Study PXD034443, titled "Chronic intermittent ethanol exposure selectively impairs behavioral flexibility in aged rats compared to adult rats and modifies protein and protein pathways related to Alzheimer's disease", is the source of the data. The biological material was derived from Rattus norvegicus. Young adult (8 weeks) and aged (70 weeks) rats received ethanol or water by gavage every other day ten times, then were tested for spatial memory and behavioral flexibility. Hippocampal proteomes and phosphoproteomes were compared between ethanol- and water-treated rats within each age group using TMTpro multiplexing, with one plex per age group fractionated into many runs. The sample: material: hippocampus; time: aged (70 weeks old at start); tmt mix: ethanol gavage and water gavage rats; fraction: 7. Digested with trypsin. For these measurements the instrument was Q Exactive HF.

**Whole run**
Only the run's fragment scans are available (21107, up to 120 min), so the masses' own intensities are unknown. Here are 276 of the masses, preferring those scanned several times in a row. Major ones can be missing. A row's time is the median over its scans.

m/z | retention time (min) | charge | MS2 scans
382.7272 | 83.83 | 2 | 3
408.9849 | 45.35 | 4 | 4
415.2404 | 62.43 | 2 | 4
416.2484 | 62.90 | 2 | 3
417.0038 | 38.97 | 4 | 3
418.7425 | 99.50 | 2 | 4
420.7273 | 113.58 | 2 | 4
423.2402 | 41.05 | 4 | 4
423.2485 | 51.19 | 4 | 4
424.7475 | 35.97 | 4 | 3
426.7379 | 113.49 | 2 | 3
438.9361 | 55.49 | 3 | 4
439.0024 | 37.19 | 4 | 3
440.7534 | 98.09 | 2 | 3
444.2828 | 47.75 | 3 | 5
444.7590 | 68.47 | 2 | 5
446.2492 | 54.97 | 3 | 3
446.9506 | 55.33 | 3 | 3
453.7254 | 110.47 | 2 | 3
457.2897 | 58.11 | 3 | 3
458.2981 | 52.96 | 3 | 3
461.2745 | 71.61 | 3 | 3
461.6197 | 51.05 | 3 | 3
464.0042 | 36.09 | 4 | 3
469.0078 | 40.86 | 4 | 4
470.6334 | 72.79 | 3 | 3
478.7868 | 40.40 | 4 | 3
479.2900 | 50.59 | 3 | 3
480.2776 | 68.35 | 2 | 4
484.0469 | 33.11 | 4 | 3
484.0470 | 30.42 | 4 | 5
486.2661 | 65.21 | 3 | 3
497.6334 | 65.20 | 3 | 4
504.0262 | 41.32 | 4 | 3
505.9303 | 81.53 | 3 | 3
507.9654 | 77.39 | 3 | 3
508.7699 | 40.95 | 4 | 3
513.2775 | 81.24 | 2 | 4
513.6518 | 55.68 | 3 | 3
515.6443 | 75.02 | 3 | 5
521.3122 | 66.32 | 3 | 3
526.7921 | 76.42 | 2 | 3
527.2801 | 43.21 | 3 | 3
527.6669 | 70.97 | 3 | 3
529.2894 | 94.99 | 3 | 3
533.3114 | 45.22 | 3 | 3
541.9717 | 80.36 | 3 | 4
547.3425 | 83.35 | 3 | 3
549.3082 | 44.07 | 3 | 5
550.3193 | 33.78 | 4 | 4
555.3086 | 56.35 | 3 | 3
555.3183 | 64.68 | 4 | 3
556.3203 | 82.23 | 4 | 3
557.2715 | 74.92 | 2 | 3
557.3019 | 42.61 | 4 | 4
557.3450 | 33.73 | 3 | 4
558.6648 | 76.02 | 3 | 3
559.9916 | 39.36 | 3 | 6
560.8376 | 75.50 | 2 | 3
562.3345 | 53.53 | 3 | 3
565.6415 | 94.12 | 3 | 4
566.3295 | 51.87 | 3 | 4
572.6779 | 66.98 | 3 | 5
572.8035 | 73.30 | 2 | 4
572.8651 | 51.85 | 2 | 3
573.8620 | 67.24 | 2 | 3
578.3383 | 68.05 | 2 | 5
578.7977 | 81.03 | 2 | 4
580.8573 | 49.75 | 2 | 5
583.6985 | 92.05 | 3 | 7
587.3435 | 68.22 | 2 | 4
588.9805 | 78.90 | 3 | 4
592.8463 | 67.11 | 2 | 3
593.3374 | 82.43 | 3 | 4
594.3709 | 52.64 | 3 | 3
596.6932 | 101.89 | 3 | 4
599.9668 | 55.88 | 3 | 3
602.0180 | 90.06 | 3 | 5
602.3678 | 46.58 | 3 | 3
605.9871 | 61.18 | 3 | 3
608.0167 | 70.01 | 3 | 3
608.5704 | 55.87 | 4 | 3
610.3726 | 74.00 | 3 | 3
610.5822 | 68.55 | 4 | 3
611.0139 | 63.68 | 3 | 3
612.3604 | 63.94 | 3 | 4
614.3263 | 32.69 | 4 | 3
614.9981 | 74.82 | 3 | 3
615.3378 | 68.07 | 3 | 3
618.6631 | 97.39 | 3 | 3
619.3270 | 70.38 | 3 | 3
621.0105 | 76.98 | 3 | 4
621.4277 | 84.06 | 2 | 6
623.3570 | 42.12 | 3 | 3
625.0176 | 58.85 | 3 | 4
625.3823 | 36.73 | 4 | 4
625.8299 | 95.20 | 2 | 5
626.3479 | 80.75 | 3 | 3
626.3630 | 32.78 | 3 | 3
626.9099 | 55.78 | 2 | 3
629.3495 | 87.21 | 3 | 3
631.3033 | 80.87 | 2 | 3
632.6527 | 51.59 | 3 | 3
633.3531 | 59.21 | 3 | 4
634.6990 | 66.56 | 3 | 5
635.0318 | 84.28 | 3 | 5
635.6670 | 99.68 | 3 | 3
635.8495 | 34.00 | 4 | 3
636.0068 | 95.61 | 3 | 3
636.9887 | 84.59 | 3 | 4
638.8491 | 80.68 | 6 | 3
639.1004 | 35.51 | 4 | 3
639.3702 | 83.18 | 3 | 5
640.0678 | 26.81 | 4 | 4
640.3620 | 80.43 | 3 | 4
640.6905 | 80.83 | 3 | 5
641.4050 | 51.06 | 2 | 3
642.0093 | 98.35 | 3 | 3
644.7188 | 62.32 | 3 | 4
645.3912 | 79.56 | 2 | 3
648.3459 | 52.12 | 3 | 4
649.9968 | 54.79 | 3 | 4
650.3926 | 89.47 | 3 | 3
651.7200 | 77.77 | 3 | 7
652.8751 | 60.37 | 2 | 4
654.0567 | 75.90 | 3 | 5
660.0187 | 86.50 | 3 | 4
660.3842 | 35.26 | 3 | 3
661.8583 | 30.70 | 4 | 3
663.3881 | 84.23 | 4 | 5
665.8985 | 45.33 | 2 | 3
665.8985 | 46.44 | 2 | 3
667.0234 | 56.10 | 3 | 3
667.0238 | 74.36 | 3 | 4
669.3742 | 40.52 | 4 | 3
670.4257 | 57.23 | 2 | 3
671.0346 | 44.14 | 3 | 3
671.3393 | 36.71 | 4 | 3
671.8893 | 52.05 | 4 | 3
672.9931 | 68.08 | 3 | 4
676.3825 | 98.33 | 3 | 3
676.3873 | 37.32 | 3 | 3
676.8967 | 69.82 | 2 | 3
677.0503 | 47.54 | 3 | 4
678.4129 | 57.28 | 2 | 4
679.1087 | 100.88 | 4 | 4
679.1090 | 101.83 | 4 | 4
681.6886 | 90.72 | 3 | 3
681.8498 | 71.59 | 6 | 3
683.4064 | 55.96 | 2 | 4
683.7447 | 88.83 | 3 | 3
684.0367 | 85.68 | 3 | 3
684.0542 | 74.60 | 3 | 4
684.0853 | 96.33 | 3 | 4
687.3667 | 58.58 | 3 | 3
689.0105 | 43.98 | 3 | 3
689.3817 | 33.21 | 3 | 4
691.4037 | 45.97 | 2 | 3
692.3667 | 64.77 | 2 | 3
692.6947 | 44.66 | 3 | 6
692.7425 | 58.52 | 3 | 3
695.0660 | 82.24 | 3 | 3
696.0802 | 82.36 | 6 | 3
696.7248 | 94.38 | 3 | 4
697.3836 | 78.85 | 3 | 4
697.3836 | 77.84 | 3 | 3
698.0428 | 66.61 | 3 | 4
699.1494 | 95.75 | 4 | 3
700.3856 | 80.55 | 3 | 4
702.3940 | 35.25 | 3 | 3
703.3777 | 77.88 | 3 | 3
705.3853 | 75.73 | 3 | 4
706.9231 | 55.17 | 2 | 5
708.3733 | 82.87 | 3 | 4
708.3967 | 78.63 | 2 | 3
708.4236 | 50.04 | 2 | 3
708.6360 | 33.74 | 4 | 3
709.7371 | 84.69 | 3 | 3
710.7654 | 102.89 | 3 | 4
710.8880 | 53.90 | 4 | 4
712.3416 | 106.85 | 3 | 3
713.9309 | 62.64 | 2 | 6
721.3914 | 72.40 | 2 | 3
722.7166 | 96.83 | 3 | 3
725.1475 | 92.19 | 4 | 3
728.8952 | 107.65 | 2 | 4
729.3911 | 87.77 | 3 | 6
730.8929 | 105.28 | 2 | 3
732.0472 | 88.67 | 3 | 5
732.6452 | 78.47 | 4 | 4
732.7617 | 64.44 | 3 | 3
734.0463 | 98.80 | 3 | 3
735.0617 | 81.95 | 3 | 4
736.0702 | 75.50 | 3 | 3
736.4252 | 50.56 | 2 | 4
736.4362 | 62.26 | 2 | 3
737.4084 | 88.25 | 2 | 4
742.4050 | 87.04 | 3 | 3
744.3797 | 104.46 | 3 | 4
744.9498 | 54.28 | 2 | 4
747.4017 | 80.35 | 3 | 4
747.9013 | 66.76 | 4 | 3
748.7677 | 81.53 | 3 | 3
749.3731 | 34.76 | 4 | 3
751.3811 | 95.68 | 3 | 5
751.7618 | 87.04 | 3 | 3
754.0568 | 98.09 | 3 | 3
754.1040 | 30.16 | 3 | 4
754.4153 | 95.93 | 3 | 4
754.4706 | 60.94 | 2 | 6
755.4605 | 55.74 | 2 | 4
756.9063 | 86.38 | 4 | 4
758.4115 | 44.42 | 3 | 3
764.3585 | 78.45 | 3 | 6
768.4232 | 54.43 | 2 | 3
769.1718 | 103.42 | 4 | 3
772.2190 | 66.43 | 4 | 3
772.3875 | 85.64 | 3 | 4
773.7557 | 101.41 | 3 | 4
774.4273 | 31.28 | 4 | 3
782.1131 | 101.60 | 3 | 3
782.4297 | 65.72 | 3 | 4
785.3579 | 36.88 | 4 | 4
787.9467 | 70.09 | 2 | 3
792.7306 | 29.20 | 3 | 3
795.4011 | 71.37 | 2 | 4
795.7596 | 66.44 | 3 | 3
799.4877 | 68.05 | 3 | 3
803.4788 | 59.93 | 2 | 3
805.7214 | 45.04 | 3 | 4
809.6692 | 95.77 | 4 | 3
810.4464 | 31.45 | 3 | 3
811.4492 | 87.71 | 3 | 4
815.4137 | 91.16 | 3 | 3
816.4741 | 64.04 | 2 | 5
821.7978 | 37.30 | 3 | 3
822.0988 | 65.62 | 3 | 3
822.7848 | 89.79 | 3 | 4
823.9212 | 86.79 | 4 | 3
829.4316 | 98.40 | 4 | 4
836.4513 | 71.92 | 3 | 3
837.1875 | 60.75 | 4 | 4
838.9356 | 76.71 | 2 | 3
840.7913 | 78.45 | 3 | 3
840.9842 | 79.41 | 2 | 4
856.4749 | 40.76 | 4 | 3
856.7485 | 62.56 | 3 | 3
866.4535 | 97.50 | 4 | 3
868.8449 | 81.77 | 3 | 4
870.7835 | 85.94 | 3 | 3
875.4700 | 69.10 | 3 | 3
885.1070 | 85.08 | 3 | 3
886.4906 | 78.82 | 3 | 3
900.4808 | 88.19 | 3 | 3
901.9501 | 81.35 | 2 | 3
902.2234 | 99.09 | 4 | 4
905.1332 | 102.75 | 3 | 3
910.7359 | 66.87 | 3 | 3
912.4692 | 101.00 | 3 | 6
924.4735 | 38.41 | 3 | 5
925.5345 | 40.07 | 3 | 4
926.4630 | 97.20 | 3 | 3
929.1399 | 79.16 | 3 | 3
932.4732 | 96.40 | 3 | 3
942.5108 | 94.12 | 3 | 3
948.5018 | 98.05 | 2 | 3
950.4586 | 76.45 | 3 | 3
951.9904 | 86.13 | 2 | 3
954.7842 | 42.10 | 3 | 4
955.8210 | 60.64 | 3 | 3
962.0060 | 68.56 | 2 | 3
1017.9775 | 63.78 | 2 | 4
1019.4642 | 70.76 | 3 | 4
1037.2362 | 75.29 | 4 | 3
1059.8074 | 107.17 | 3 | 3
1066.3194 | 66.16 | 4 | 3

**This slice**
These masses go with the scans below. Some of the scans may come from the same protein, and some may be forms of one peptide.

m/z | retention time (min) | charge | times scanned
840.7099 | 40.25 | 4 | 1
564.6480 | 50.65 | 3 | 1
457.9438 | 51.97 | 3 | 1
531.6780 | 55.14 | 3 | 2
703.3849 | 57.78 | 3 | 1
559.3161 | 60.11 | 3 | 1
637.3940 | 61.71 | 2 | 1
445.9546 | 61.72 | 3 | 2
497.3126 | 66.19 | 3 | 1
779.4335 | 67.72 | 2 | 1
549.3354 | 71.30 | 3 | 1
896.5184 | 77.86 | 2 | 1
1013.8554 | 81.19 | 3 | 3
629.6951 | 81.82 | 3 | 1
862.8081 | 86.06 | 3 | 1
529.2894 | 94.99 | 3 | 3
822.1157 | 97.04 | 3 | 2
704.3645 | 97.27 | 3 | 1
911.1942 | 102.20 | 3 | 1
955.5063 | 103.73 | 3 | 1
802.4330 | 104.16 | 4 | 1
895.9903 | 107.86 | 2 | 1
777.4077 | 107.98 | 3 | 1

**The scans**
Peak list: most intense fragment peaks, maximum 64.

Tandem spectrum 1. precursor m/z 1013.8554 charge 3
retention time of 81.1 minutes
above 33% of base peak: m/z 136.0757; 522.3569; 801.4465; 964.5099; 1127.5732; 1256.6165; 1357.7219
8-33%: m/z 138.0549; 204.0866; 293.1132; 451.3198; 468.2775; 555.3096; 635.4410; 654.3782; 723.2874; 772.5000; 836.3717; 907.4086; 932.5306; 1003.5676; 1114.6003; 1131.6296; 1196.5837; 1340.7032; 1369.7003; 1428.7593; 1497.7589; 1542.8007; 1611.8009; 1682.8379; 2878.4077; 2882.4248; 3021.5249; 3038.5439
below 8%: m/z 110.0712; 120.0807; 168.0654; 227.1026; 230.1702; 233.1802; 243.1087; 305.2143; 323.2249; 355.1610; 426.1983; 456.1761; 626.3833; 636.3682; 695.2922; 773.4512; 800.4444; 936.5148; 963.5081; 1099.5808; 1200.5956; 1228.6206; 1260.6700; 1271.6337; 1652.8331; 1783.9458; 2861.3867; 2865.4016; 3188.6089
Assignment: (+304.21)-YSVFYYEIQNAPEQAC(+57.02)HLAK(+304.21), confident, 99%
From: 14-3-3 protein gamma (Ywhag, P61983)
Fragment ions: 110.0712 -> imm. H | 120.0807 -> imm. F | 136.0757 -> imm. Y | 227.1026 -> int(PE) | 243.1087 -> int(QN) | 293.1132 -> int(YE) | 305.2143 -> whole tag | 355.1610 -> int(PEQ) | 426.1983 -> int(APEQ) | 451.3198 -> y1 | 456.1761 -> int(YYE) | 468.2775 -> b1 | 522.3569 -> y2 | 555.3096 -> b2 | 626.3833 -> a3 | 635.4410 -> y3 | 636.3682 -> b3-H2O | 654.3782 -> b3 | 723.2874 -> int(PEQAC(+57.02)H) | 772.5000 -> y4 | 773.4512 -> a4 | 801.4465 -> b4 | 932.5306 -> y5 | 936.5148 -> a5 | 964.5099 -> b5 | 1003.5676 -> y6 | 1099.5808 -> a6 | 1114.6003 -> y7-NH3 | 1127.5732 -> b6 | 1131.6296 -> y7 | 1228.6206 -> a7 | 1256.6165 -> b7 | 1260.6700 -> y8 | 1340.7032 -> y9-NH3 | 1357.7219 -> y9 | 1369.7003 -> b8 | 1428.7593 -> y10 | 1497.7589 -> b9 | 1542.8007 -> y11 | 1611.8009 -> b10 | 1682.8379 -> b11 | 1783.9458 -> y13

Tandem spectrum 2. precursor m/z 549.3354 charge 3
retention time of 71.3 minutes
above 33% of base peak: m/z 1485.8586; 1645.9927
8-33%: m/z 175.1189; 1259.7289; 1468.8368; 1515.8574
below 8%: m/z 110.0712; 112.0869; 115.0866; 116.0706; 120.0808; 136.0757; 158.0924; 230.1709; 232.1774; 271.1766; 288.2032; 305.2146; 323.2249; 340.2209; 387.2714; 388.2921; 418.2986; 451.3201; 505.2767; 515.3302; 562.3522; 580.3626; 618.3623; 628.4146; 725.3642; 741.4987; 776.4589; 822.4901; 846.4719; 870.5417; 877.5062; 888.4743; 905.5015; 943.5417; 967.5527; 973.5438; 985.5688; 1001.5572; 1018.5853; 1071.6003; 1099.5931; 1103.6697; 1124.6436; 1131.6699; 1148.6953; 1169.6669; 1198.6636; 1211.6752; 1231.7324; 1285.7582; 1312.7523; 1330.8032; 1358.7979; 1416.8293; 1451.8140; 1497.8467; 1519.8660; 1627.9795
Assignment: (+304.21)-ISRDELLQVLR, confident, 99%
From: Calcineurin B homologous protein 1 (Chp1, P61023)
Fragment ions: 112.0869 -> imm. R-NH3 | 158.0924 -> y1-NH3 | 175.1189 -> y1 | 271.1766 -> y2-NH3 | 288.2032 -> y2 | 305.2146 -> whole tag | 387.2714 -> y3 | 418.2986 -> b1 | 515.3302 -> y4 | 628.4146 -> y5 | 741.4987 -> y6 | 776.4589 -> b4 | 870.5417 -> y7 | 877.5062 -> a5 | 888.4743 -> b5-NH3 | 905.5015 -> b5 | 967.5527 -> y8-H2O | 985.5688 -> y8 | 1001.5572 -> b6-NH3 | 1018.5853 -> b6 | 1103.6697 -> a7 | 1124.6436 -> y9-NH3 | 1131.6699 -> b7 | 1211.6752 -> y10-NH3 | 1231.7324 -> a8 | 1259.7289 -> b8 | 1330.8032 -> a9 | 1358.7979 -> b9 | 1645.9927 -> p

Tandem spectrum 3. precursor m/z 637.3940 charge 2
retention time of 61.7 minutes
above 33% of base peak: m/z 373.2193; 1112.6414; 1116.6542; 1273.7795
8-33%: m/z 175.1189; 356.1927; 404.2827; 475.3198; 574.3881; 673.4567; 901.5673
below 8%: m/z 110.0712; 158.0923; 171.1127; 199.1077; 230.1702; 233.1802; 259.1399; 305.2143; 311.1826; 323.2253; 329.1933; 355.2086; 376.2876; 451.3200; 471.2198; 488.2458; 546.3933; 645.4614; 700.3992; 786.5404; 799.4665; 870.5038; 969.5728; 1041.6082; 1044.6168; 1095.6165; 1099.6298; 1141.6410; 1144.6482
Assignment: (+304.21)-GLVVLSPER, confident, 99%
From: Disintegrin and metalloproteinase domain-containing protein 15 (Adam15, Q9QYV0)
Fragment ions: 158.0923 -> y1-NH3 | 175.1189 -> y1 | 305.2143 -> whole tag | 471.2198 -> y4-NH3 | 475.3198 -> b2 | 488.2458 -> y4 | 546.3933 -> a3 | 574.3881 -> b3 | 645.4614 -> a4 | 673.4567 -> b4 | 700.3992 -> y6 | 786.5404 -> b5 | 799.4665 -> y7 | 1273.7795 -> p

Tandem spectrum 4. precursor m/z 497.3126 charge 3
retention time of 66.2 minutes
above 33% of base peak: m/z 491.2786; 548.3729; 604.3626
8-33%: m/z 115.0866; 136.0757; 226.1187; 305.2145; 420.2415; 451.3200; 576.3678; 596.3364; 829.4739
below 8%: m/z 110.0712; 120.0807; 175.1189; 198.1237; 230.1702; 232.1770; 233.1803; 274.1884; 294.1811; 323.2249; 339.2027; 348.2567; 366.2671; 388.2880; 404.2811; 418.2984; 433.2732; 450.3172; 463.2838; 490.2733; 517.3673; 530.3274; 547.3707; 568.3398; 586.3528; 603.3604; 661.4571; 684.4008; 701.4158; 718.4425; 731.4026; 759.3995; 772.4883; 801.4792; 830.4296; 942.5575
Assignment: (+304.21)-DALPQLPK(+304.21), confident, 99%
From: TBC1 domain family member 7 (Tbc1d7, A6J751)
Fragment ions: 198.1237 -> int(PQ-CO) | 226.1187 -> int(PQ) | 305.2145 -> whole tag | 339.2027 -> int(LPQ) | 420.2415 -> b1 | 451.3200 -> y1 | 463.2838 -> a2 | 491.2786 -> b2 | 548.3729 -> y2 | 576.3678 -> a3 | 586.3528 -> b3-H2O | 604.3626 -> b3 | 661.4571 -> y3 | 701.4158 -> b4 | 772.4883 -> y4-NH3 | 801.4792 -> a5 | 829.4739 -> b5 | 942.5575 -> b6

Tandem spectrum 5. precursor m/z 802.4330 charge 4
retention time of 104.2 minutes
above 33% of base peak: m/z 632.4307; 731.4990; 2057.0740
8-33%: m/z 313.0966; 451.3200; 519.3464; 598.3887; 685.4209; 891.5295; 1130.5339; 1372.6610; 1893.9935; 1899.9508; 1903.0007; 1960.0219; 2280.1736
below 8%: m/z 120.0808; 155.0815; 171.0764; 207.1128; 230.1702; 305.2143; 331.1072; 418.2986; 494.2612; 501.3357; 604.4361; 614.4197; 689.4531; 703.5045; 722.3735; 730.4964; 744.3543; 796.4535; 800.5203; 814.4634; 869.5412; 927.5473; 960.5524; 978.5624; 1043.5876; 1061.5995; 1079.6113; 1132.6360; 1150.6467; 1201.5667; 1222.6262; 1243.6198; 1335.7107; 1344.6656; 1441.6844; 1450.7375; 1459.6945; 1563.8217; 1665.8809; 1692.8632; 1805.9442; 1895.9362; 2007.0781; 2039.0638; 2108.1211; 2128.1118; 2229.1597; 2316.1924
Assignment: (+304.21)-LTLVC(+57.02)STAPGPLELDLTGDLESFK(+304.21) plus a sodium ion in place of a proton (+21.982 Da), site not determined, probable, 90%
From: Rho GDP-dissociation inhibitor 1 (Arhgdia, Q5XI73)
Fragment ions: 120.0808 -> imm. F | 155.0815 -> int(PG) | 305.2143 -> whole tag | 418.2986 -> b1 | 451.3200 -> y1 | 494.2612 -> int(PGPLE) | 501.3357 -> b2-H2O | 519.3464 -> b2 | 598.3887 -> y2 | 604.4361 -> a3 | 614.4197 -> b3-H2O | 632.4307 -> b3 | 685.4209 -> y3 | 703.5045 -> a4 | 731.4990 -> b4 | 796.4535 -> y4-H2O | 814.4634 -> y4 | 891.5295 -> b5 | 927.5473 -> y5 | 960.5524 -> b6-H2O | 978.5624 -> b6 | 1061.5995 -> b7-H2O | 1079.6113 -> b7 | 1132.6360 -> b8-H2O | 1150.6467 -> b8 | 1450.7375 -> y10 | 1563.8217 -> y11 | 1692.8632 -> y12 | 1805.9442 -> y13 | 1893.9935 -> b15 | 1903.0007 -> y14 | 1960.0219 -> y15 | 2007.0781 -> b16 | 2039.0638 -> y16-H2O | 2057.0740 -> y16 | 2108.1211 -> b17 | 2128.1118 -> y17 | 2229.1597 -> y18 | 2280.1736 -> b19 | 2316.1924 -> y19

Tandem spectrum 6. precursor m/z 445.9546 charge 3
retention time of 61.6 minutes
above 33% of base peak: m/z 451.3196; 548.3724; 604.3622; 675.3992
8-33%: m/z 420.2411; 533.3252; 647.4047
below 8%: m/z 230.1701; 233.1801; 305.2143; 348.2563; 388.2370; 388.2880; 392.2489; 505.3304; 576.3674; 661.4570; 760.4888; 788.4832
Assignment: (+304.21)-DLAAIPK(+304.21), possible, 55%; (+304.21)-DLAALPK(+304.21), possible, 40%
I/L variants: identical fragment masses.
From: Dematin actin binding protein (Dmtn, A0A8I6AT61)
Fragment ions, taking the likeliest candidate: 305.2143 -> whole tag | 392.2489 -> a1 | 420.2411 -> b1 | 451.3196 -> y1 | 505.3304 -> a2 | 533.3252 -> b2 | 548.3724 -> y2 | 576.3674 -> a3 | 604.3622 -> b3 | 647.4047 -> a4 | 661.4570 -> y3 | 675.3992 -> b4 | 760.4888 -> a5 | 788.4832 -> b5

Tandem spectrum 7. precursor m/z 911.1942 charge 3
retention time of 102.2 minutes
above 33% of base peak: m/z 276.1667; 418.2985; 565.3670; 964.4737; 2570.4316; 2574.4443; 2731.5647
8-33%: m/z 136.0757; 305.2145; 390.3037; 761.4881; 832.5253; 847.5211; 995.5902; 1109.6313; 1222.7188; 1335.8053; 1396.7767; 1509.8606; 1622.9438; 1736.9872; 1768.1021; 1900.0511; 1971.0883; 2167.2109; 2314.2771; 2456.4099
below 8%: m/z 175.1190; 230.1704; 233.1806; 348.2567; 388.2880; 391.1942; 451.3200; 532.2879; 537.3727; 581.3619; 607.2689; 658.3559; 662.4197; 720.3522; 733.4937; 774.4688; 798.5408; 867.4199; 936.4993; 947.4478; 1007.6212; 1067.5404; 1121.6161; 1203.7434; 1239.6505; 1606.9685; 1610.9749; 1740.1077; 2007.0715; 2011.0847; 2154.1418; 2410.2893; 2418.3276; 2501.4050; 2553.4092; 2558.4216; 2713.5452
Assignment: (+304.21)-LFPVAYNLIK(+304.21)PFLSEDTR, confident, 99%
From: SEC14-like protein 2 (Sec14l2, Q99MS0)
Fragment ions: 136.0757 -> imm. Y | 175.1190 -> y1 | 276.1667 -> y2 | 305.2145 -> whole tag | 390.3037 -> a1 | 391.1942 -> y3 | 418.2985 -> b1 | 537.3727 -> a2 | 565.3670 -> b2 | 607.2689 -> y5 | 658.3559 -> int(PVAYNL) | 662.4197 -> b3 | 720.3522 -> y6 | 733.4937 -> a4 | 761.4881 -> b4 | 832.5253 -> b5 | 867.4199 -> y7 | 947.4478 -> y8-NH3 | 964.4737 -> y8 | 995.5902 -> b6 | 1109.6313 -> b7 | 1222.7188 -> b8 | 1335.8053 -> b9 | 1396.7767 -> y9 | 1509.8606 -> y10 | 1622.9438 -> y11 | 1736.9872 -> y12 | 1740.1077 -> a10 | 1768.1021 -> b10 | 1900.0511 -> y13 | 1971.0883 -> y14 | 2167.2109 -> y16 | 2314.2771 -> y17 | 2456.4099 -> b16 | 2731.5647 -> p

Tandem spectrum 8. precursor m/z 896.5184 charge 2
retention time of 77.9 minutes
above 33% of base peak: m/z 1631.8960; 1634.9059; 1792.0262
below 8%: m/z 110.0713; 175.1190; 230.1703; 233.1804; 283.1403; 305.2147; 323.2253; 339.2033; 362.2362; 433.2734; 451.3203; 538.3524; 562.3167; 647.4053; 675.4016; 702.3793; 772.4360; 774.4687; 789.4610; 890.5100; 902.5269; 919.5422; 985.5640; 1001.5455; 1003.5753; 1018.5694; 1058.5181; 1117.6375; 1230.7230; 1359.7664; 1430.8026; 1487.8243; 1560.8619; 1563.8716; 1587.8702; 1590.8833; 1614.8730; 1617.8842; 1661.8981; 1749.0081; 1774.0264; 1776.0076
Assignment: (+304.21)-GAELVQTPLQLYR, confident, 99%
From: LYR motif-containing protein 9 (Lyrm9, B2RZD7)
Fragment ions: 175.1190 -> y1 | 305.2147 -> whole tag | 339.2033 -> int(PLQ) | 362.2362 -> b1 | 433.2734 -> b2 | 562.3167 -> b3 | 647.4053 -> a4 | 675.4016 -> b4 | 772.4360 -> y6-NH3 | 774.4687 -> b5 | 789.4610 -> y6 | 890.5100 -> y7 | 902.5269 -> b6 | 985.5640 -> b7-H2O | 1001.5455 -> y8-NH3 | 1003.5753 -> b7 | 1018.5694 -> y8 | 1117.6375 -> y9 | 1230.7230 -> y10 | 1359.7664 -> y11 | 1430.8026 -> y12 | 1792.0262 -> p

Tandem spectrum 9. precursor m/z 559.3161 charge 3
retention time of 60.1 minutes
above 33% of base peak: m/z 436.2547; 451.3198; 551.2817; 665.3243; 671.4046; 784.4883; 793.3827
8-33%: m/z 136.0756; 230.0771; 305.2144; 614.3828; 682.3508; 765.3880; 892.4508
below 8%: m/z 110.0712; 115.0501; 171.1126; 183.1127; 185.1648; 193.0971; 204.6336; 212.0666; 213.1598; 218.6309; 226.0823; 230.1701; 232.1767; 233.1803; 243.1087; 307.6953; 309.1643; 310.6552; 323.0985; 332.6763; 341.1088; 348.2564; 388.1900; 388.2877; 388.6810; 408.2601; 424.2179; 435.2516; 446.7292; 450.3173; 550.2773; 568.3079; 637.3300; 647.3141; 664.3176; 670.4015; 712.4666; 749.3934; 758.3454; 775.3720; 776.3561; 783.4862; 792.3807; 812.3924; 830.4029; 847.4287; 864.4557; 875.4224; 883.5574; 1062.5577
Assignment: (+304.21)-MDNQVLGYK(+304.21), confident, 99%
From: Dematin actin binding protein (Dmtn, A0A8I6AT61)
Fragment ions: 136.0756 -> imm. Y | 171.1126 -> int(LG) | 185.1648 -> int(VL-CO) | 213.1598 -> int(VL) | 230.0771 -> int(DN) | 243.1087 -> int(NQ) | 305.2144 -> whole tag | 307.6953 -> y2^2 | 408.2601 -> a1 | 436.2547 -> b1 | 451.3198 -> y1 | 551.2817 -> b2 | 614.3828 -> y2 | 637.3300 -> a3 | 647.3141 -> b3-H2O | 665.3243 -> b3 | 671.4046 -> y3 | 765.3880 -> a4 | 775.3720 -> b4-H2O | 776.3561 -> b4-NH3 | 784.4883 -> y4 | 793.3827 -> b4 | 864.4557 -> a5 | 875.4224 -> b5-NH3 | 883.5574 -> y5 | 892.4508 -> b5 | 1062.5577 -> b7

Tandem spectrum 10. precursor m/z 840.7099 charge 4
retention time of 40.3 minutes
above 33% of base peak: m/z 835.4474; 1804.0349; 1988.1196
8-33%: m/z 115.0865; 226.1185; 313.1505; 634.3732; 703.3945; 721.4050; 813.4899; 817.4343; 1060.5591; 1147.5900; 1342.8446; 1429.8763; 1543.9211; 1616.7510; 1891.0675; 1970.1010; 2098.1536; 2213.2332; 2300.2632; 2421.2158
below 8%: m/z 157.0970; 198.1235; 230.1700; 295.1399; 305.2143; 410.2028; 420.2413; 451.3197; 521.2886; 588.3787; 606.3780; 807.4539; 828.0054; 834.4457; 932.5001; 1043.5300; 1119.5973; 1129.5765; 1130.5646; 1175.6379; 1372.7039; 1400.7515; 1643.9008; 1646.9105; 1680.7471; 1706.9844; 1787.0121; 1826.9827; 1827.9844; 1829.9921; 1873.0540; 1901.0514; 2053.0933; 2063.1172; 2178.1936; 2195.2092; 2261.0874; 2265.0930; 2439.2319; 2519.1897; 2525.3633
Assignment: (+304.21)-DTLSNPQSPQPSPYNSPK(+304.21)PQHK(+304.21), confident, 99%
From: HECT-type E3 ubiquitin transferase (Nedd4l, A0A8I6AIV5)
Fragment ions: 198.1235 -> int(PQ-CO) | 226.1185 -> int(PQ) | 295.1399 -> int(PQS-H2O) | 305.2143 -> whole tag | 313.1505 -> int(PQS) | 410.2028 -> int(PQSP) | 420.2413 -> b1 | 451.3197 -> y1 | 521.2886 -> b2 | 588.3787 -> y2 | 606.3780 -> a3 | 634.3732 -> b3 | 703.3945 -> b4-H2O | 721.4050 -> b4 | 807.4539 -> a5 | 813.4899 -> y4 | 817.4343 -> b5-H2O | 835.4474 -> b5 | 932.5001 -> b6 | 1043.5300 -> b7-NH3 | 1060.5591 -> b7 | 1119.5973 -> a8 | 1129.5765 -> b8-H2O | 1130.5646 -> b8-NH3 | 1147.5900 -> b8 | 1342.8446 -> y6 | 1372.7039 -> b10 | 1429.8763 -> y7 | 1543.9211 -> y8 | 1706.9844 -> y9 | 1787.0121 -> y10-NH3 | 1804.0349 -> y10 | 1873.0540 -> y11-H2O | 1891.0675 -> y11 | 1970.1010 -> y12-H2O | 1988.1196 -> y12 | 2098.1536 -> y13-H2O | 2195.2092 -> y14-H2O | 2213.2332 -> y14 | 2300.2632 -> y15 | 2525.3633 -> y17

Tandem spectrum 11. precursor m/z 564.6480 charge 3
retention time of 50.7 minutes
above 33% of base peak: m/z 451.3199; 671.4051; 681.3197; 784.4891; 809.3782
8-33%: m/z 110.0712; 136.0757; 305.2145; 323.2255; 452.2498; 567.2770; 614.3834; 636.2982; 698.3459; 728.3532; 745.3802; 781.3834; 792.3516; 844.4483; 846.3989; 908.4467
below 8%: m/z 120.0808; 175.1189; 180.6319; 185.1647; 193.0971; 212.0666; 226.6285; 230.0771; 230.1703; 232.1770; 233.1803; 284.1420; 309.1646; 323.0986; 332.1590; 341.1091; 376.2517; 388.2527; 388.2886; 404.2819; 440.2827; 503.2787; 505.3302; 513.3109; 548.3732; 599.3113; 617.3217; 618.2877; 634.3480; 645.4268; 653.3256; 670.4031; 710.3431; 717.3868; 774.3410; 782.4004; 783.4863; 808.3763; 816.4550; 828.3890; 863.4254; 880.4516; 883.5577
Relative to scan 9, the neutral mass is about 16.00 Da heavier. Recurring here: that scan's y1, y2, y3, y4 and y5. Moved by the same mass: that scan's b1 to 452.2498, b2 to 567.2770, b3 to 681.3197, b4 to 809.3782, b5 to 908.4467.
Assignment: (+304.21)-M(+15.99)DNQVLGYK(+304.21), confident, 99%
From: Dematin actin binding protein (Dmtn, A0A8I6AT61)
Fragment ions: 136.0757 -> imm. Y | 230.0771 -> int(DN) | 305.2145 -> whole tag | 451.3199 -> y1 | 452.2498 -> b1 | 503.2787 -> b2-CH4SO | 567.2770 -> b2 | 614.3834 -> y2 | 617.3217 -> b3-CH4SO | 653.3256 -> a3 | 671.4051 -> y3 | 681.3197 -> b3 | 745.3802 -> b4-CH4SO | 781.3834 -> a4 | 784.4891 -> y4 | 792.3516 -> b4-NH3 | 809.3782 -> b4 | 844.4483 -> b5-CH4SO | 880.4516 -> a5 | 883.5577 -> y5 | 908.4467 -> b5

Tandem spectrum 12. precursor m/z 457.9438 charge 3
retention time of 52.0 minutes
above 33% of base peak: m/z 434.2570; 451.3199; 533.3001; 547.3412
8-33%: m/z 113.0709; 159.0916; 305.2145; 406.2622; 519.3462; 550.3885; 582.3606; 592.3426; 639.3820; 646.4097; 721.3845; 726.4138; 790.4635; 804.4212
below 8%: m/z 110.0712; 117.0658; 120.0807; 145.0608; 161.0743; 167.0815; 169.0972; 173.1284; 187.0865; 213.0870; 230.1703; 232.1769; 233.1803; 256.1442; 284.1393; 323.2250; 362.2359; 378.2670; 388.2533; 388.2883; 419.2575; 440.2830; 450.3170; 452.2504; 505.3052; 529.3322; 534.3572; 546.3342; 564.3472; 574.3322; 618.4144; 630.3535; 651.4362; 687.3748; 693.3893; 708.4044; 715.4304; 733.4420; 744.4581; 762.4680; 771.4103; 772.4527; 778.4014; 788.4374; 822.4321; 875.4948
Assignment: (+304.21)-EIVSGMK(+304.21), confident, 99%
From: Rho GDP-dissociation inhibitor 1 (Arhgdia, Q5XI73)
Fragment ions: 117.0658 -> int(SG-CO) | 145.0608 -> int(SG) | 305.2145 -> whole tag | 406.2622 -> a1 | 434.2570 -> b1 | 451.3199 -> y1 | 519.3462 -> a2 | 529.3322 -> b2-H2O | 547.3412 -> b2 | 564.3472 -> y2-H2O | 582.3606 -> y2 | 618.4144 -> a3 | 639.3820 -> y3 | 646.4097 -> b3 | 708.4044 -> y4-H2O | 715.4304 -> b4-H2O | 726.4138 -> y4 | 733.4420 -> b4 | 762.4680 -> a5 | 772.4527 -> b5-H2O | 790.4635 -> b5

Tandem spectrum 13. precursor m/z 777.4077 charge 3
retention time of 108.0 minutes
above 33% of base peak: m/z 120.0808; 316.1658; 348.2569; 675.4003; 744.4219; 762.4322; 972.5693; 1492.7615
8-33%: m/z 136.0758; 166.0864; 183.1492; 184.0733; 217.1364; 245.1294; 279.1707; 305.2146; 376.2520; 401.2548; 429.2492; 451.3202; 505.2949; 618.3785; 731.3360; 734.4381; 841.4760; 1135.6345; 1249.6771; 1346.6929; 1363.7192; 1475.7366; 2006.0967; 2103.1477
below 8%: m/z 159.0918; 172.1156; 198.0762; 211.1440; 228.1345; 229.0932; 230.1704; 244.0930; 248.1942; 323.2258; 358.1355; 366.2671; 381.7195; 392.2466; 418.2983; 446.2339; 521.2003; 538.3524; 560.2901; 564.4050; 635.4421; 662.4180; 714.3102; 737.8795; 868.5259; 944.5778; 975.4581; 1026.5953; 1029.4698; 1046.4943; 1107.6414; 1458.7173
Assignment: (+304.21)-AELGSPLYNNEPFAIMLF, confident, 99%
From: Striatin-interacting protein 1 (Strip1, G3V8E2)
Fragment ions: 120.0808 -> imm. F | 136.0758 -> imm. Y | 166.0864 -> y1 | 183.1492 -> int(PL-CO) | 211.1440 -> int(PL) | 229.0932 -> int(NN) | 244.0930 -> int(NE) | 245.1294 -> int(PF) | 279.1707 -> y2 | 305.2146 -> whole tag | 316.1658 -> int(PFA) | 348.2569 -> a1 | 358.1355 -> int(NNE) | 376.2520 -> b1 | 429.2492 -> int(PFAI) | 505.2949 -> b2 | 521.2003 -> int(YNNE) | 560.2901 -> int(PFAIM) | 618.3785 -> b3 | 675.4003 -> b4 | 731.3360 -> int(PLYNNE) | 734.4381 -> a5 | 744.4219 -> b5-H2O | 762.4322 -> b5 | 841.4760 -> b6-H2O | 944.5778 -> a7 | 972.5693 -> b7 | 1107.6414 -> a8 | 1135.6345 -> b8 | 1249.6771 -> b9 | 1346.6929 -> b10-NH3 | 1363.7192 -> b10 | 1475.7366 -> b11-NH3 | 1492.7615 -> b11

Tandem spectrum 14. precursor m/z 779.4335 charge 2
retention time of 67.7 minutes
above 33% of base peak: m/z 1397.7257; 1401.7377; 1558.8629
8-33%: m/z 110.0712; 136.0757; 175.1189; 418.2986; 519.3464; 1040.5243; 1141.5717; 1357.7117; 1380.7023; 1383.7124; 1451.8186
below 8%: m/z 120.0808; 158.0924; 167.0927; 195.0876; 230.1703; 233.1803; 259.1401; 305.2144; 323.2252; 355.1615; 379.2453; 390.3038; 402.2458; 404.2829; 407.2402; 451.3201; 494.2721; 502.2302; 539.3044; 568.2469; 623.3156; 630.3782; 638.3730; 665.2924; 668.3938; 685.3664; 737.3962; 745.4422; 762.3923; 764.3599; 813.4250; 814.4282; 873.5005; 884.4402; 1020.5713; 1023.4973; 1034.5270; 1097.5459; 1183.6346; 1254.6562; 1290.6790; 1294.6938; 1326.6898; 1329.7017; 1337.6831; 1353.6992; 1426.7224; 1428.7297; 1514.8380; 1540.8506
Assignment: (+304.21)-LTPEQFYVTR, confident, 99%
From: Methionine-R-sulfoxide reductase B2, mitochondrial (Msrb2, Q4FZX5)
Fragment ions: 120.0808 -> imm. F | 136.0757 -> imm. Y | 158.0924 -> y1-NH3 | 175.1189 -> y1 | 259.1401 -> y2-NH3 | 305.2144 -> whole tag | 390.3038 -> a1 | 418.2986 -> b1 | 519.3464 -> b2 | 685.3664 -> y5 | 745.4422 -> b4 | 813.4250 -> y6 | 873.5005 -> b5 | 1020.5713 -> b6 | 1183.6346 -> b7

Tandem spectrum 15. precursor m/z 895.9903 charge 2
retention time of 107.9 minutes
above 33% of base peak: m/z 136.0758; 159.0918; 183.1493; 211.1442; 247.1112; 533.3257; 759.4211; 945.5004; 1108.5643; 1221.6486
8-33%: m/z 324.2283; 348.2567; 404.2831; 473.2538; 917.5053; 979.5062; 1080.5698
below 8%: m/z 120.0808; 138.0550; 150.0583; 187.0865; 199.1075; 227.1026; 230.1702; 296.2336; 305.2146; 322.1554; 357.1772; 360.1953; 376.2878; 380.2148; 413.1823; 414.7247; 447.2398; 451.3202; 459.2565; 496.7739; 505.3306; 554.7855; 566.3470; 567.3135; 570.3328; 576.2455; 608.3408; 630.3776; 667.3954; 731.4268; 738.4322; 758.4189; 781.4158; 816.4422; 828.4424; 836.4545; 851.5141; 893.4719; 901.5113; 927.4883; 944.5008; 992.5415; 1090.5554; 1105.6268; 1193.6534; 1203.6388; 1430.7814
Assignment: (+304.21)-VEPEWYIPIIPM, confident, 99%
From: DNA topoisomerase 2 (Top2b, A0A8I5Y7L4)
Fragment ions: 136.0758 -> imm. Y | 150.0583 -> y1 | 159.0918 -> imm. W | 183.1493 -> int(IP-CO) | 199.1075 -> int(EP-CO) | 211.1442 -> int(IP) | 227.1026 -> int(EP) | 247.1112 -> y2 | 305.2146 -> whole tag | 324.2283 -> int(IPI) | 360.1953 -> y3 | 376.2878 -> a1 | 404.2831 -> b1 | 413.1823 -> int(PEW) | 505.3306 -> a2 | 533.3257 -> b2 | 570.3328 -> y5 | 576.2455 -> int(PEWY) | 630.3776 -> b3 | 731.4268 -> a4 | 759.4211 -> b4 | 917.5053 -> a5 | 927.4883 -> b5-H2O | 945.5004 -> b5 | 1080.5698 -> a6 | 1090.5554 -> b6-H2O | 1108.5643 -> b6 | 1193.6534 -> a7 | 1203.6388 -> b7-H2O | 1221.6486 -> b7

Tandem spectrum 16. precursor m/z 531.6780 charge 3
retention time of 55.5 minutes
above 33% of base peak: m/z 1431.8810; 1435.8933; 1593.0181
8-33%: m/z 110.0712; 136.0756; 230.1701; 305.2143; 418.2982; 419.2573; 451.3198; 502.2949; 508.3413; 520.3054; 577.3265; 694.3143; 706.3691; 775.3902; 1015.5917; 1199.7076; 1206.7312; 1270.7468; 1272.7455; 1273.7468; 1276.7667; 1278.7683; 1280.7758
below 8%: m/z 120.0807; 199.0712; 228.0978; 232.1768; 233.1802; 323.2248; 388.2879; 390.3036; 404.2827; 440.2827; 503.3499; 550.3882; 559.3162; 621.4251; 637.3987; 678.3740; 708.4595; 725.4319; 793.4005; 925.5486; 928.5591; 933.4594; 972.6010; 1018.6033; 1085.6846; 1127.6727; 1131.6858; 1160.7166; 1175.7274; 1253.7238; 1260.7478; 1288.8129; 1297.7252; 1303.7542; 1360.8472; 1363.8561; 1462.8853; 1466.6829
Assignment: no confident match

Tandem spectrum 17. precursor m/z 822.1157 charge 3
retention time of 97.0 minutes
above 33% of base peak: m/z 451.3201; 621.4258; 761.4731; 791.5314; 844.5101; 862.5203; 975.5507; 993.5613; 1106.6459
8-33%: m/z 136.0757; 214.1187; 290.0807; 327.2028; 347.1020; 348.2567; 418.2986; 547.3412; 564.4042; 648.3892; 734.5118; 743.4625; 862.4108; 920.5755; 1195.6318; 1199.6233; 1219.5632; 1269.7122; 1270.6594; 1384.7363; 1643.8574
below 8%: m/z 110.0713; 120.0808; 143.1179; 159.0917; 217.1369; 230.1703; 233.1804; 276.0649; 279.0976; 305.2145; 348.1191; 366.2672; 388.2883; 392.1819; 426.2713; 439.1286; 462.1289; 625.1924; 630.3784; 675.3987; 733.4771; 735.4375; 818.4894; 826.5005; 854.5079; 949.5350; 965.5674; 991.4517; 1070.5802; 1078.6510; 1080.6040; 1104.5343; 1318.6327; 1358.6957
Assignment: (+304.21)-IETITMIYDC(+57.02)EGLGLK(+304.21), confident, 99%
From: SEC14-like protein 2 (Sec14l2, Q99MS0)
Fragment ions: 136.0757 -> imm. Y | 276.0649 -> int(DC(+57.02)) | 279.0976 -> int(YD) | 290.0807 -> int(C(+57.02)E) | 305.2145 -> whole tag | 347.1020 -> int(C(+57.02)EG) | 392.1819 -> int(IYD) | 418.2986 -> b1 | 439.1286 -> int(YDC(+57.02)) | 451.3201 -> y1 | 462.1289 -> int(DC(+57.02)EG) | 547.3412 -> b2 | 564.4042 -> y2 | 621.4258 -> y3 | 630.3784 -> b3-H2O | 648.3892 -> b3 | 733.4771 -> a4 | 734.5118 -> y4 | 743.4625 -> b4-H2O | 761.4731 -> b4 | 791.5314 -> y5 | 844.5101 -> b5-H2O | 862.5203 -> b5 | 920.5755 -> y6 | 965.5674 -> a6 | 975.5507 -> b6-H2O | 993.5613 -> b6 | 1078.6510 -> a7 | 1080.6040 -> y7 | 1106.6459 -> b7 | 1195.6318 -> y8 | 1269.7122 -> b8 | 1358.6957 -> y9 | 1384.7363 -> b9

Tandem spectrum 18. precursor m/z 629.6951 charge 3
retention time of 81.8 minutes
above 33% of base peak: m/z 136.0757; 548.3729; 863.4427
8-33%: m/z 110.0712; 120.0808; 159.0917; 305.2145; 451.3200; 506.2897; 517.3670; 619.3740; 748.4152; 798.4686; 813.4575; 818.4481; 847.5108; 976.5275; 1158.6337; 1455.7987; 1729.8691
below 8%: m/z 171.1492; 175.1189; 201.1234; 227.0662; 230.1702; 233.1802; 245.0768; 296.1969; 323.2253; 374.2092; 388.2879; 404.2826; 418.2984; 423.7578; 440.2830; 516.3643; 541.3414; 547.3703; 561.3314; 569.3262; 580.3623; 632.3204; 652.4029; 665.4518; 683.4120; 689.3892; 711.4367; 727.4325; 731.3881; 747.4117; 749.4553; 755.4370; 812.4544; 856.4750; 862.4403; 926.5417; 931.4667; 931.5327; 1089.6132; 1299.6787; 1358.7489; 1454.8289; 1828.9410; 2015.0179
Assignment: (+304.21)-SNLEDILSYPK(+304.21), confident, 99%
From: Plasma protease C1 inhibitor (Serping1, Q6P734)
Fragment ions: 136.0757 -> imm. Y | 201.1234 -> int(LS) | 227.0662 -> int(ED-H2O) | 245.0768 -> int(ED) | 305.2145 -> whole tag | 451.3200 -> y1 | 506.2897 -> b2 | 548.3729 -> y2 | 561.3314 -> y7-H2O^2 | 619.3740 -> b3 | 711.4367 -> y3 | 731.3881 -> b4-NH3 | 748.4152 -> b4 | 798.4686 -> y4 | 863.4427 -> b5 | 976.5275 -> b6 | 1089.6132 -> b7 | 1158.6337 -> b8-H2O

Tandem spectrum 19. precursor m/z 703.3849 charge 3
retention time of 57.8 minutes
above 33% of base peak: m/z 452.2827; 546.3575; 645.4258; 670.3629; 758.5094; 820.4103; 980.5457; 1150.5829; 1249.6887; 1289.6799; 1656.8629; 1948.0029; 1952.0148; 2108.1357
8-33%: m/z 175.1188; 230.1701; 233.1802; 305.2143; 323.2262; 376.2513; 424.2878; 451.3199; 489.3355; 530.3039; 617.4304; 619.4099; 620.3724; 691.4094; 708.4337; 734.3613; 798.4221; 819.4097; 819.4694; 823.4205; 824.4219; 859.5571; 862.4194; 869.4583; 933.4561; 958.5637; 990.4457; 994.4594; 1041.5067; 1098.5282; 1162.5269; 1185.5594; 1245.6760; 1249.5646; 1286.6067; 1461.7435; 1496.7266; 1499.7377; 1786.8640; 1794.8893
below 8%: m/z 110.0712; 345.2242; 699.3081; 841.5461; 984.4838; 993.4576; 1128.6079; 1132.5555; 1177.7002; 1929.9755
Assignment: (+304.21)-FPAAQPPDPNQPAK(+304.21), carrying a sodium ion in place of a proton (+21.982 Da) at an undetermined site, probable, 90%
From: Dematin actin binding protein (Dmtn, A0A8I6AT61)
Fragment ions: 305.2143 -> whole tag | 424.2878 -> a1 | 451.3199 -> y1 | 452.2827 -> b1 | 619.4099 -> y3 | 620.3724 -> b3 | 691.4094 -> b4 | 819.4694 -> b5 | 958.5637 -> y6 | 1150.5829 -> b8 | 1289.6799 -> y9 | 1656.8629 -> y13 | 2108.1357 -> p

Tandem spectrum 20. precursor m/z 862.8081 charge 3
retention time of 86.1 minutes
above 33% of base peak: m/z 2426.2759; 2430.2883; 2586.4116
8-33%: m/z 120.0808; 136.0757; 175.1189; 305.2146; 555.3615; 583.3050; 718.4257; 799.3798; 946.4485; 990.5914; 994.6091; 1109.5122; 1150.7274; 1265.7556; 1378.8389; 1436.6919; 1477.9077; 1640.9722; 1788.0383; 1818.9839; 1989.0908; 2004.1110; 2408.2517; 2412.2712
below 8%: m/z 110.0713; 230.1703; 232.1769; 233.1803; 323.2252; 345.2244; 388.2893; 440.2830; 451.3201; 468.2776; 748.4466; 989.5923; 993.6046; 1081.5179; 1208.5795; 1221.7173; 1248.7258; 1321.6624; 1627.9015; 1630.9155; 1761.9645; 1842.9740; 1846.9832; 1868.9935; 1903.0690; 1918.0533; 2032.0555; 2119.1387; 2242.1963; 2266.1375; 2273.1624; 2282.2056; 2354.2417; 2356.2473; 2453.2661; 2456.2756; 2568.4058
Assignment: (+304.21)-YDTDFYVLDK(+304.21)YPLAVR, confident, 99%
From: Aspartate--tRNA ligase, cytoplasmic (Dars1, P15178)
Fragment ions: 120.0808 -> imm. F | 136.0757 -> imm. Y | 175.1189 -> y1 | 305.2146 -> whole tag | 345.2244 -> y3 | 440.2830 -> a1 | 468.2776 -> b1 | 555.3615 -> y5 | 583.3050 -> b2 | 718.4257 -> y6 | 799.3798 -> b4 | 946.4485 -> b5 | 1081.5179 -> a6 | 1109.5122 -> b6 | 1150.7274 -> y7 | 1208.5795 -> b7 | 1248.7258 -> y8-NH3 | 1265.7556 -> y8 | 1321.6624 -> b8 | 1378.8389 -> y9 | 1436.6919 -> b9 | 1477.9077 -> y10 | 1640.9722 -> y11 | 1788.0383 -> y12 | 1868.9935 -> b10 | 1903.0690 -> y13 | 2004.1110 -> y14 | 2032.0555 -> b11 | 2119.1387 -> y15 | 2242.1963 -> b13 | 2586.4116 -> p

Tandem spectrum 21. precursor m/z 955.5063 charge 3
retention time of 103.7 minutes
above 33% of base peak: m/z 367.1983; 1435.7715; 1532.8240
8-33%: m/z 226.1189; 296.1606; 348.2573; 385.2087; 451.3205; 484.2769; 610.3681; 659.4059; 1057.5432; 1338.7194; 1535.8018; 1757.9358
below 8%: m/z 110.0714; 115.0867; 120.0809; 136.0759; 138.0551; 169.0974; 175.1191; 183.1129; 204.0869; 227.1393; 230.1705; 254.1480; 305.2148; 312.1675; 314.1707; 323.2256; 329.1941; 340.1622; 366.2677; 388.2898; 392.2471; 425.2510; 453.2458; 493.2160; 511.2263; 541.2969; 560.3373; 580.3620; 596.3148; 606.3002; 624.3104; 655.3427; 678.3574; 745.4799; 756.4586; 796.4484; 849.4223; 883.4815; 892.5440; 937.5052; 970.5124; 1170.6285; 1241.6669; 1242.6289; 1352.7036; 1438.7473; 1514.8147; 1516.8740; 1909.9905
Assignment: (+42.01)-ALSAVGGGPGGGALPQPPPALSSSWPALGPR, confident, 99%
From: Isoform 2 of SH3 and multiple ankyrin repeat domains protein 1 (Shank1, Q9WV48-2)
Fragment ions: 169.0974 -> int(PA) | 175.1191 -> y1 | 226.1189 -> int(PQ) | 227.1393 -> b2 | 296.1606 -> b3-H2O | 312.1675 -> y3-NH3 | 314.1707 -> b3 | 329.1941 -> y3 | 340.1622 -> int(PGGGA) | 367.1983 -> b4-H2O | 385.2087 -> b4 | 425.2510 -> y4-NH3 | 453.2458 -> int(PGGGAL) | 484.2769 -> b5 | 541.2969 -> b6 | 610.3681 -> y6 | 655.3427 -> b8 | 796.4484 -> y7 | 883.4815 -> y8 | 970.5124 -> y9 | 1057.5432 -> y10 | 1170.6285 -> y11 | 1241.6669 -> y12 | 1338.7194 -> y13 | 1435.7715 -> y14 | 1514.8147 -> y15-H2O | 1532.8240 -> y15 | 1757.9358 -> y17

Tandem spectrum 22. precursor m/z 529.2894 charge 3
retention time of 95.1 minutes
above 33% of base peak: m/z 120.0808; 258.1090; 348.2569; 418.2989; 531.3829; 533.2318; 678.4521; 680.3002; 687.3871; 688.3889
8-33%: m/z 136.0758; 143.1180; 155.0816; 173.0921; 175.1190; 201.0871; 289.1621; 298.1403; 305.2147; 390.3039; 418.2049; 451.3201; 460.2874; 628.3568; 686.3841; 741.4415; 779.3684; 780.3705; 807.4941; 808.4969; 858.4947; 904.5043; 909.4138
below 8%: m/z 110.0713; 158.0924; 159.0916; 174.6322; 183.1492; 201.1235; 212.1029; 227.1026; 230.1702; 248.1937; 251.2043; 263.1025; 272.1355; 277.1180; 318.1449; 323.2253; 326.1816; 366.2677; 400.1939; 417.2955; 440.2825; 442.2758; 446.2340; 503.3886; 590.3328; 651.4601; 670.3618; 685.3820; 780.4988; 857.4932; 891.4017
Assignment: (+304.21)-ILFEVFDENR, possible, 50%; (+304.21)-LLFEVFDENR, possible, 50%
I/L variants: identical fragment masses.
From: HECT-type E3 ubiquitin transferase (Nedd4l, A0A8I6AIV5)
Fragment ions, taking the likeliest candidate: 120.0808 -> imm. F | 158.0924 -> y1-NH3 | 175.1190 -> y1 | 263.1025 -> int(FD) | 272.1355 -> y2-NH3 | 277.1180 -> int(FE) | 289.1621 -> y2 | 305.2147 -> whole tag | 390.3039 -> a1 | 400.1939 -> y3-H2O | 418.2049 -> y3 | 418.2989 -> b1 | 503.3886 -> a2 | 531.3829 -> b2 | 533.2318 -> y4 | 678.4521 -> b3 | 680.3002 -> y5 | 779.3684 -> y6 | 807.4941 -> b4

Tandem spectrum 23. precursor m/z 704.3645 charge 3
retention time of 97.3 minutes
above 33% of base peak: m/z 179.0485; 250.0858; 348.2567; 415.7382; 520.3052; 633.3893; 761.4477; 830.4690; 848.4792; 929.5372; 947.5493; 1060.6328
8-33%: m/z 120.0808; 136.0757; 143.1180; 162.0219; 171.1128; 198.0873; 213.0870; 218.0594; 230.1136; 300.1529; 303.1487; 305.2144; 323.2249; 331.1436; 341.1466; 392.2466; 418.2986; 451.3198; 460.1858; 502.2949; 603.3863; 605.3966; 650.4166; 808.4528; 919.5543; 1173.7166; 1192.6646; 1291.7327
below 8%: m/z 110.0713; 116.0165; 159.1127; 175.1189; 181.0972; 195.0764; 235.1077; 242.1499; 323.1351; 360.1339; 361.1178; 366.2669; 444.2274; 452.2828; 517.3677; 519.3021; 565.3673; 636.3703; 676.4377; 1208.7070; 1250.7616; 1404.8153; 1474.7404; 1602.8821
Assignment: (+304.21)-SQLQSVLLC(+57.02)GIETQAC(+57.02), confident, 99%
From: Isochorismatase domain containing 2A (Isoc2a, A0A8I6GL72)
Fragment ions: 143.1180 -> int(GI-CO) | 171.1128 -> int(GI) | 179.0485 -> y1 | 218.0594 -> int(C(+57.02)G) | 230.1136 -> int(TQ) | 242.1499 -> int(QL) | 250.0858 -> y2 | 300.1529 -> int(GIE) | 305.2144 -> whole tag | 331.1436 -> int(LC(+57.02)G) | 360.1339 -> y3-H2O | 361.1178 -> y3-NH3 | 392.2466 -> b1 | 444.2274 -> int(LLC(+57.02)G) | 460.1858 -> int(C(+57.02)GIE) | 502.2949 -> b2-H2O | 520.3052 -> b2 | 605.3966 -> a3 | 633.3893 -> b3 | 761.4477 -> b4 | 830.4690 -> b5-H2O | 848.4792 -> b5 | 919.5543 -> a6 | 929.5372 -> b6-H2O | 947.5493 -> b6 | 1060.6328 -> b7 | 1173.7166 -> b8

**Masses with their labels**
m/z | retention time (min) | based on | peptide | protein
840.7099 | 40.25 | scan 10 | (+304.21)-DTLSNPQSPQPSPYNSPK(+304.21)PQHK(+304.21) | Nedd4l
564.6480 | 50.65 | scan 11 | (+304.21)-M(+15.99)DNQVLGYK(+304.21) | Dmtn
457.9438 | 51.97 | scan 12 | (+304.21)-EIVSGMK(+304.21) | Arhgdia
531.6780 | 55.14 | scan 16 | not assigned | -
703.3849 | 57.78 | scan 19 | (+304.21)-FPAAQPPDPNQPAK(+304.21), carrying a sodium ion in place of a proton (+21.982 Da) at an undetermined site | Dmtn
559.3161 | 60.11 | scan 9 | (+304.21)-MDNQVLGYK(+304.21) | Dmtn
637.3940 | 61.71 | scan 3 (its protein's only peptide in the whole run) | (+304.21)-GLVVLSPER | Adam15 (rests on one peptide)
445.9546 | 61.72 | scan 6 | (+304.21)-DLAAIPK(+304.21) (I or L uncertain) | Dmtn
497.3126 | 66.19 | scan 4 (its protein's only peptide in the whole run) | (+304.21)-DALPQLPK(+304.21) | Tbc1d7 (rests on one peptide)
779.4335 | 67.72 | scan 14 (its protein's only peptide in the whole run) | (+304.21)-LTPEQFYVTR | Msrb2 (rests on one peptide)
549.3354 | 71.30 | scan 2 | (+304.21)-ISRDELLQVLR | Chp1
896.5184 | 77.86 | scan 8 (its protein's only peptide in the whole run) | (+304.21)-GAELVQTPLQLYR | Lyrm9 (rests on one peptide)
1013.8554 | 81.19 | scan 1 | (+304.21)-YSVFYYEIQNAPEQAC(+57.02)HLAK(+304.21) | Ywhag
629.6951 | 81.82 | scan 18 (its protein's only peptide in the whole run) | (+304.21)-SNLEDILSYPK(+304.21) | Serping1 (rests on one peptide)
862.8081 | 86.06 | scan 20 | (+304.21)-YDTDFYVLDK(+304.21)YPLAVR | Dars1
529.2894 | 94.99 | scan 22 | (+304.21)-ILFEVFDENR (I or L uncertain) | Nedd4l
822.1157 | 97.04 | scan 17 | (+304.21)-IETITMIYDC(+57.02)EGLGLK(+304.21) | Sec14l2
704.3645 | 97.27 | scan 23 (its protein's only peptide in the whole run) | (+304.21)-SQLQSVLLC(+57.02)GIETQAC(+57.02) | Isoc2a (rests on one peptide)
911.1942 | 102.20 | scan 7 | (+304.21)-LFPVAYNLIK(+304.21)PFLSEDTR | Sec14l2
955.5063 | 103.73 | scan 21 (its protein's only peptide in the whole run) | (+42.01)-ALSAVGGGPGGGALPQPPPALSSSWPALGPR | Shank1 (rests on one peptide)
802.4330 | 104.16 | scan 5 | (+304.21)-LTLVC(+57.02)STAPGPLELDLTGDLESFK(+304.21) and a sodium ion in place of a proton (+21.982 Da), position not fixed by the fragments | Arhgdia
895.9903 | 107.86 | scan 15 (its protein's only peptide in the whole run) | (+304.21)-VEPEWYIPIIPM | Top2b (rests on one peptide)
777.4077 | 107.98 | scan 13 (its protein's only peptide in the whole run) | (+304.21)-AELGSPLYNNEPFAIMLF | Strip1 (rests on one peptide)

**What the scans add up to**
- Scans 5 and 12: 2 peptides of Rho GDP-dissociation inhibitor 1 (Arhgdia, Q5XI73). These scans cover residues 75-98 and 121-127 of its 204 residues.
- Scans 6, 9, 11 and 19: 3 peptides of Dematin actin binding protein (Dmtn, A0A8I6AT61). These scans cover residues 34-49 and 173-186 of its 405 residues.
- Scans 7 and 17: 2 peptides of SEC14-like protein 2 (Sec14l2, Q99MS0). These scans cover residues 146-161 and 197-214 of its 403 residues.
- Scans 10 and 22: 2 peptides of HECT-type E3 ubiquitin transferase (Nedd4l, A0A8I6AIV5). These scans cover residues 106-115 and 470-491 of its 973 residues.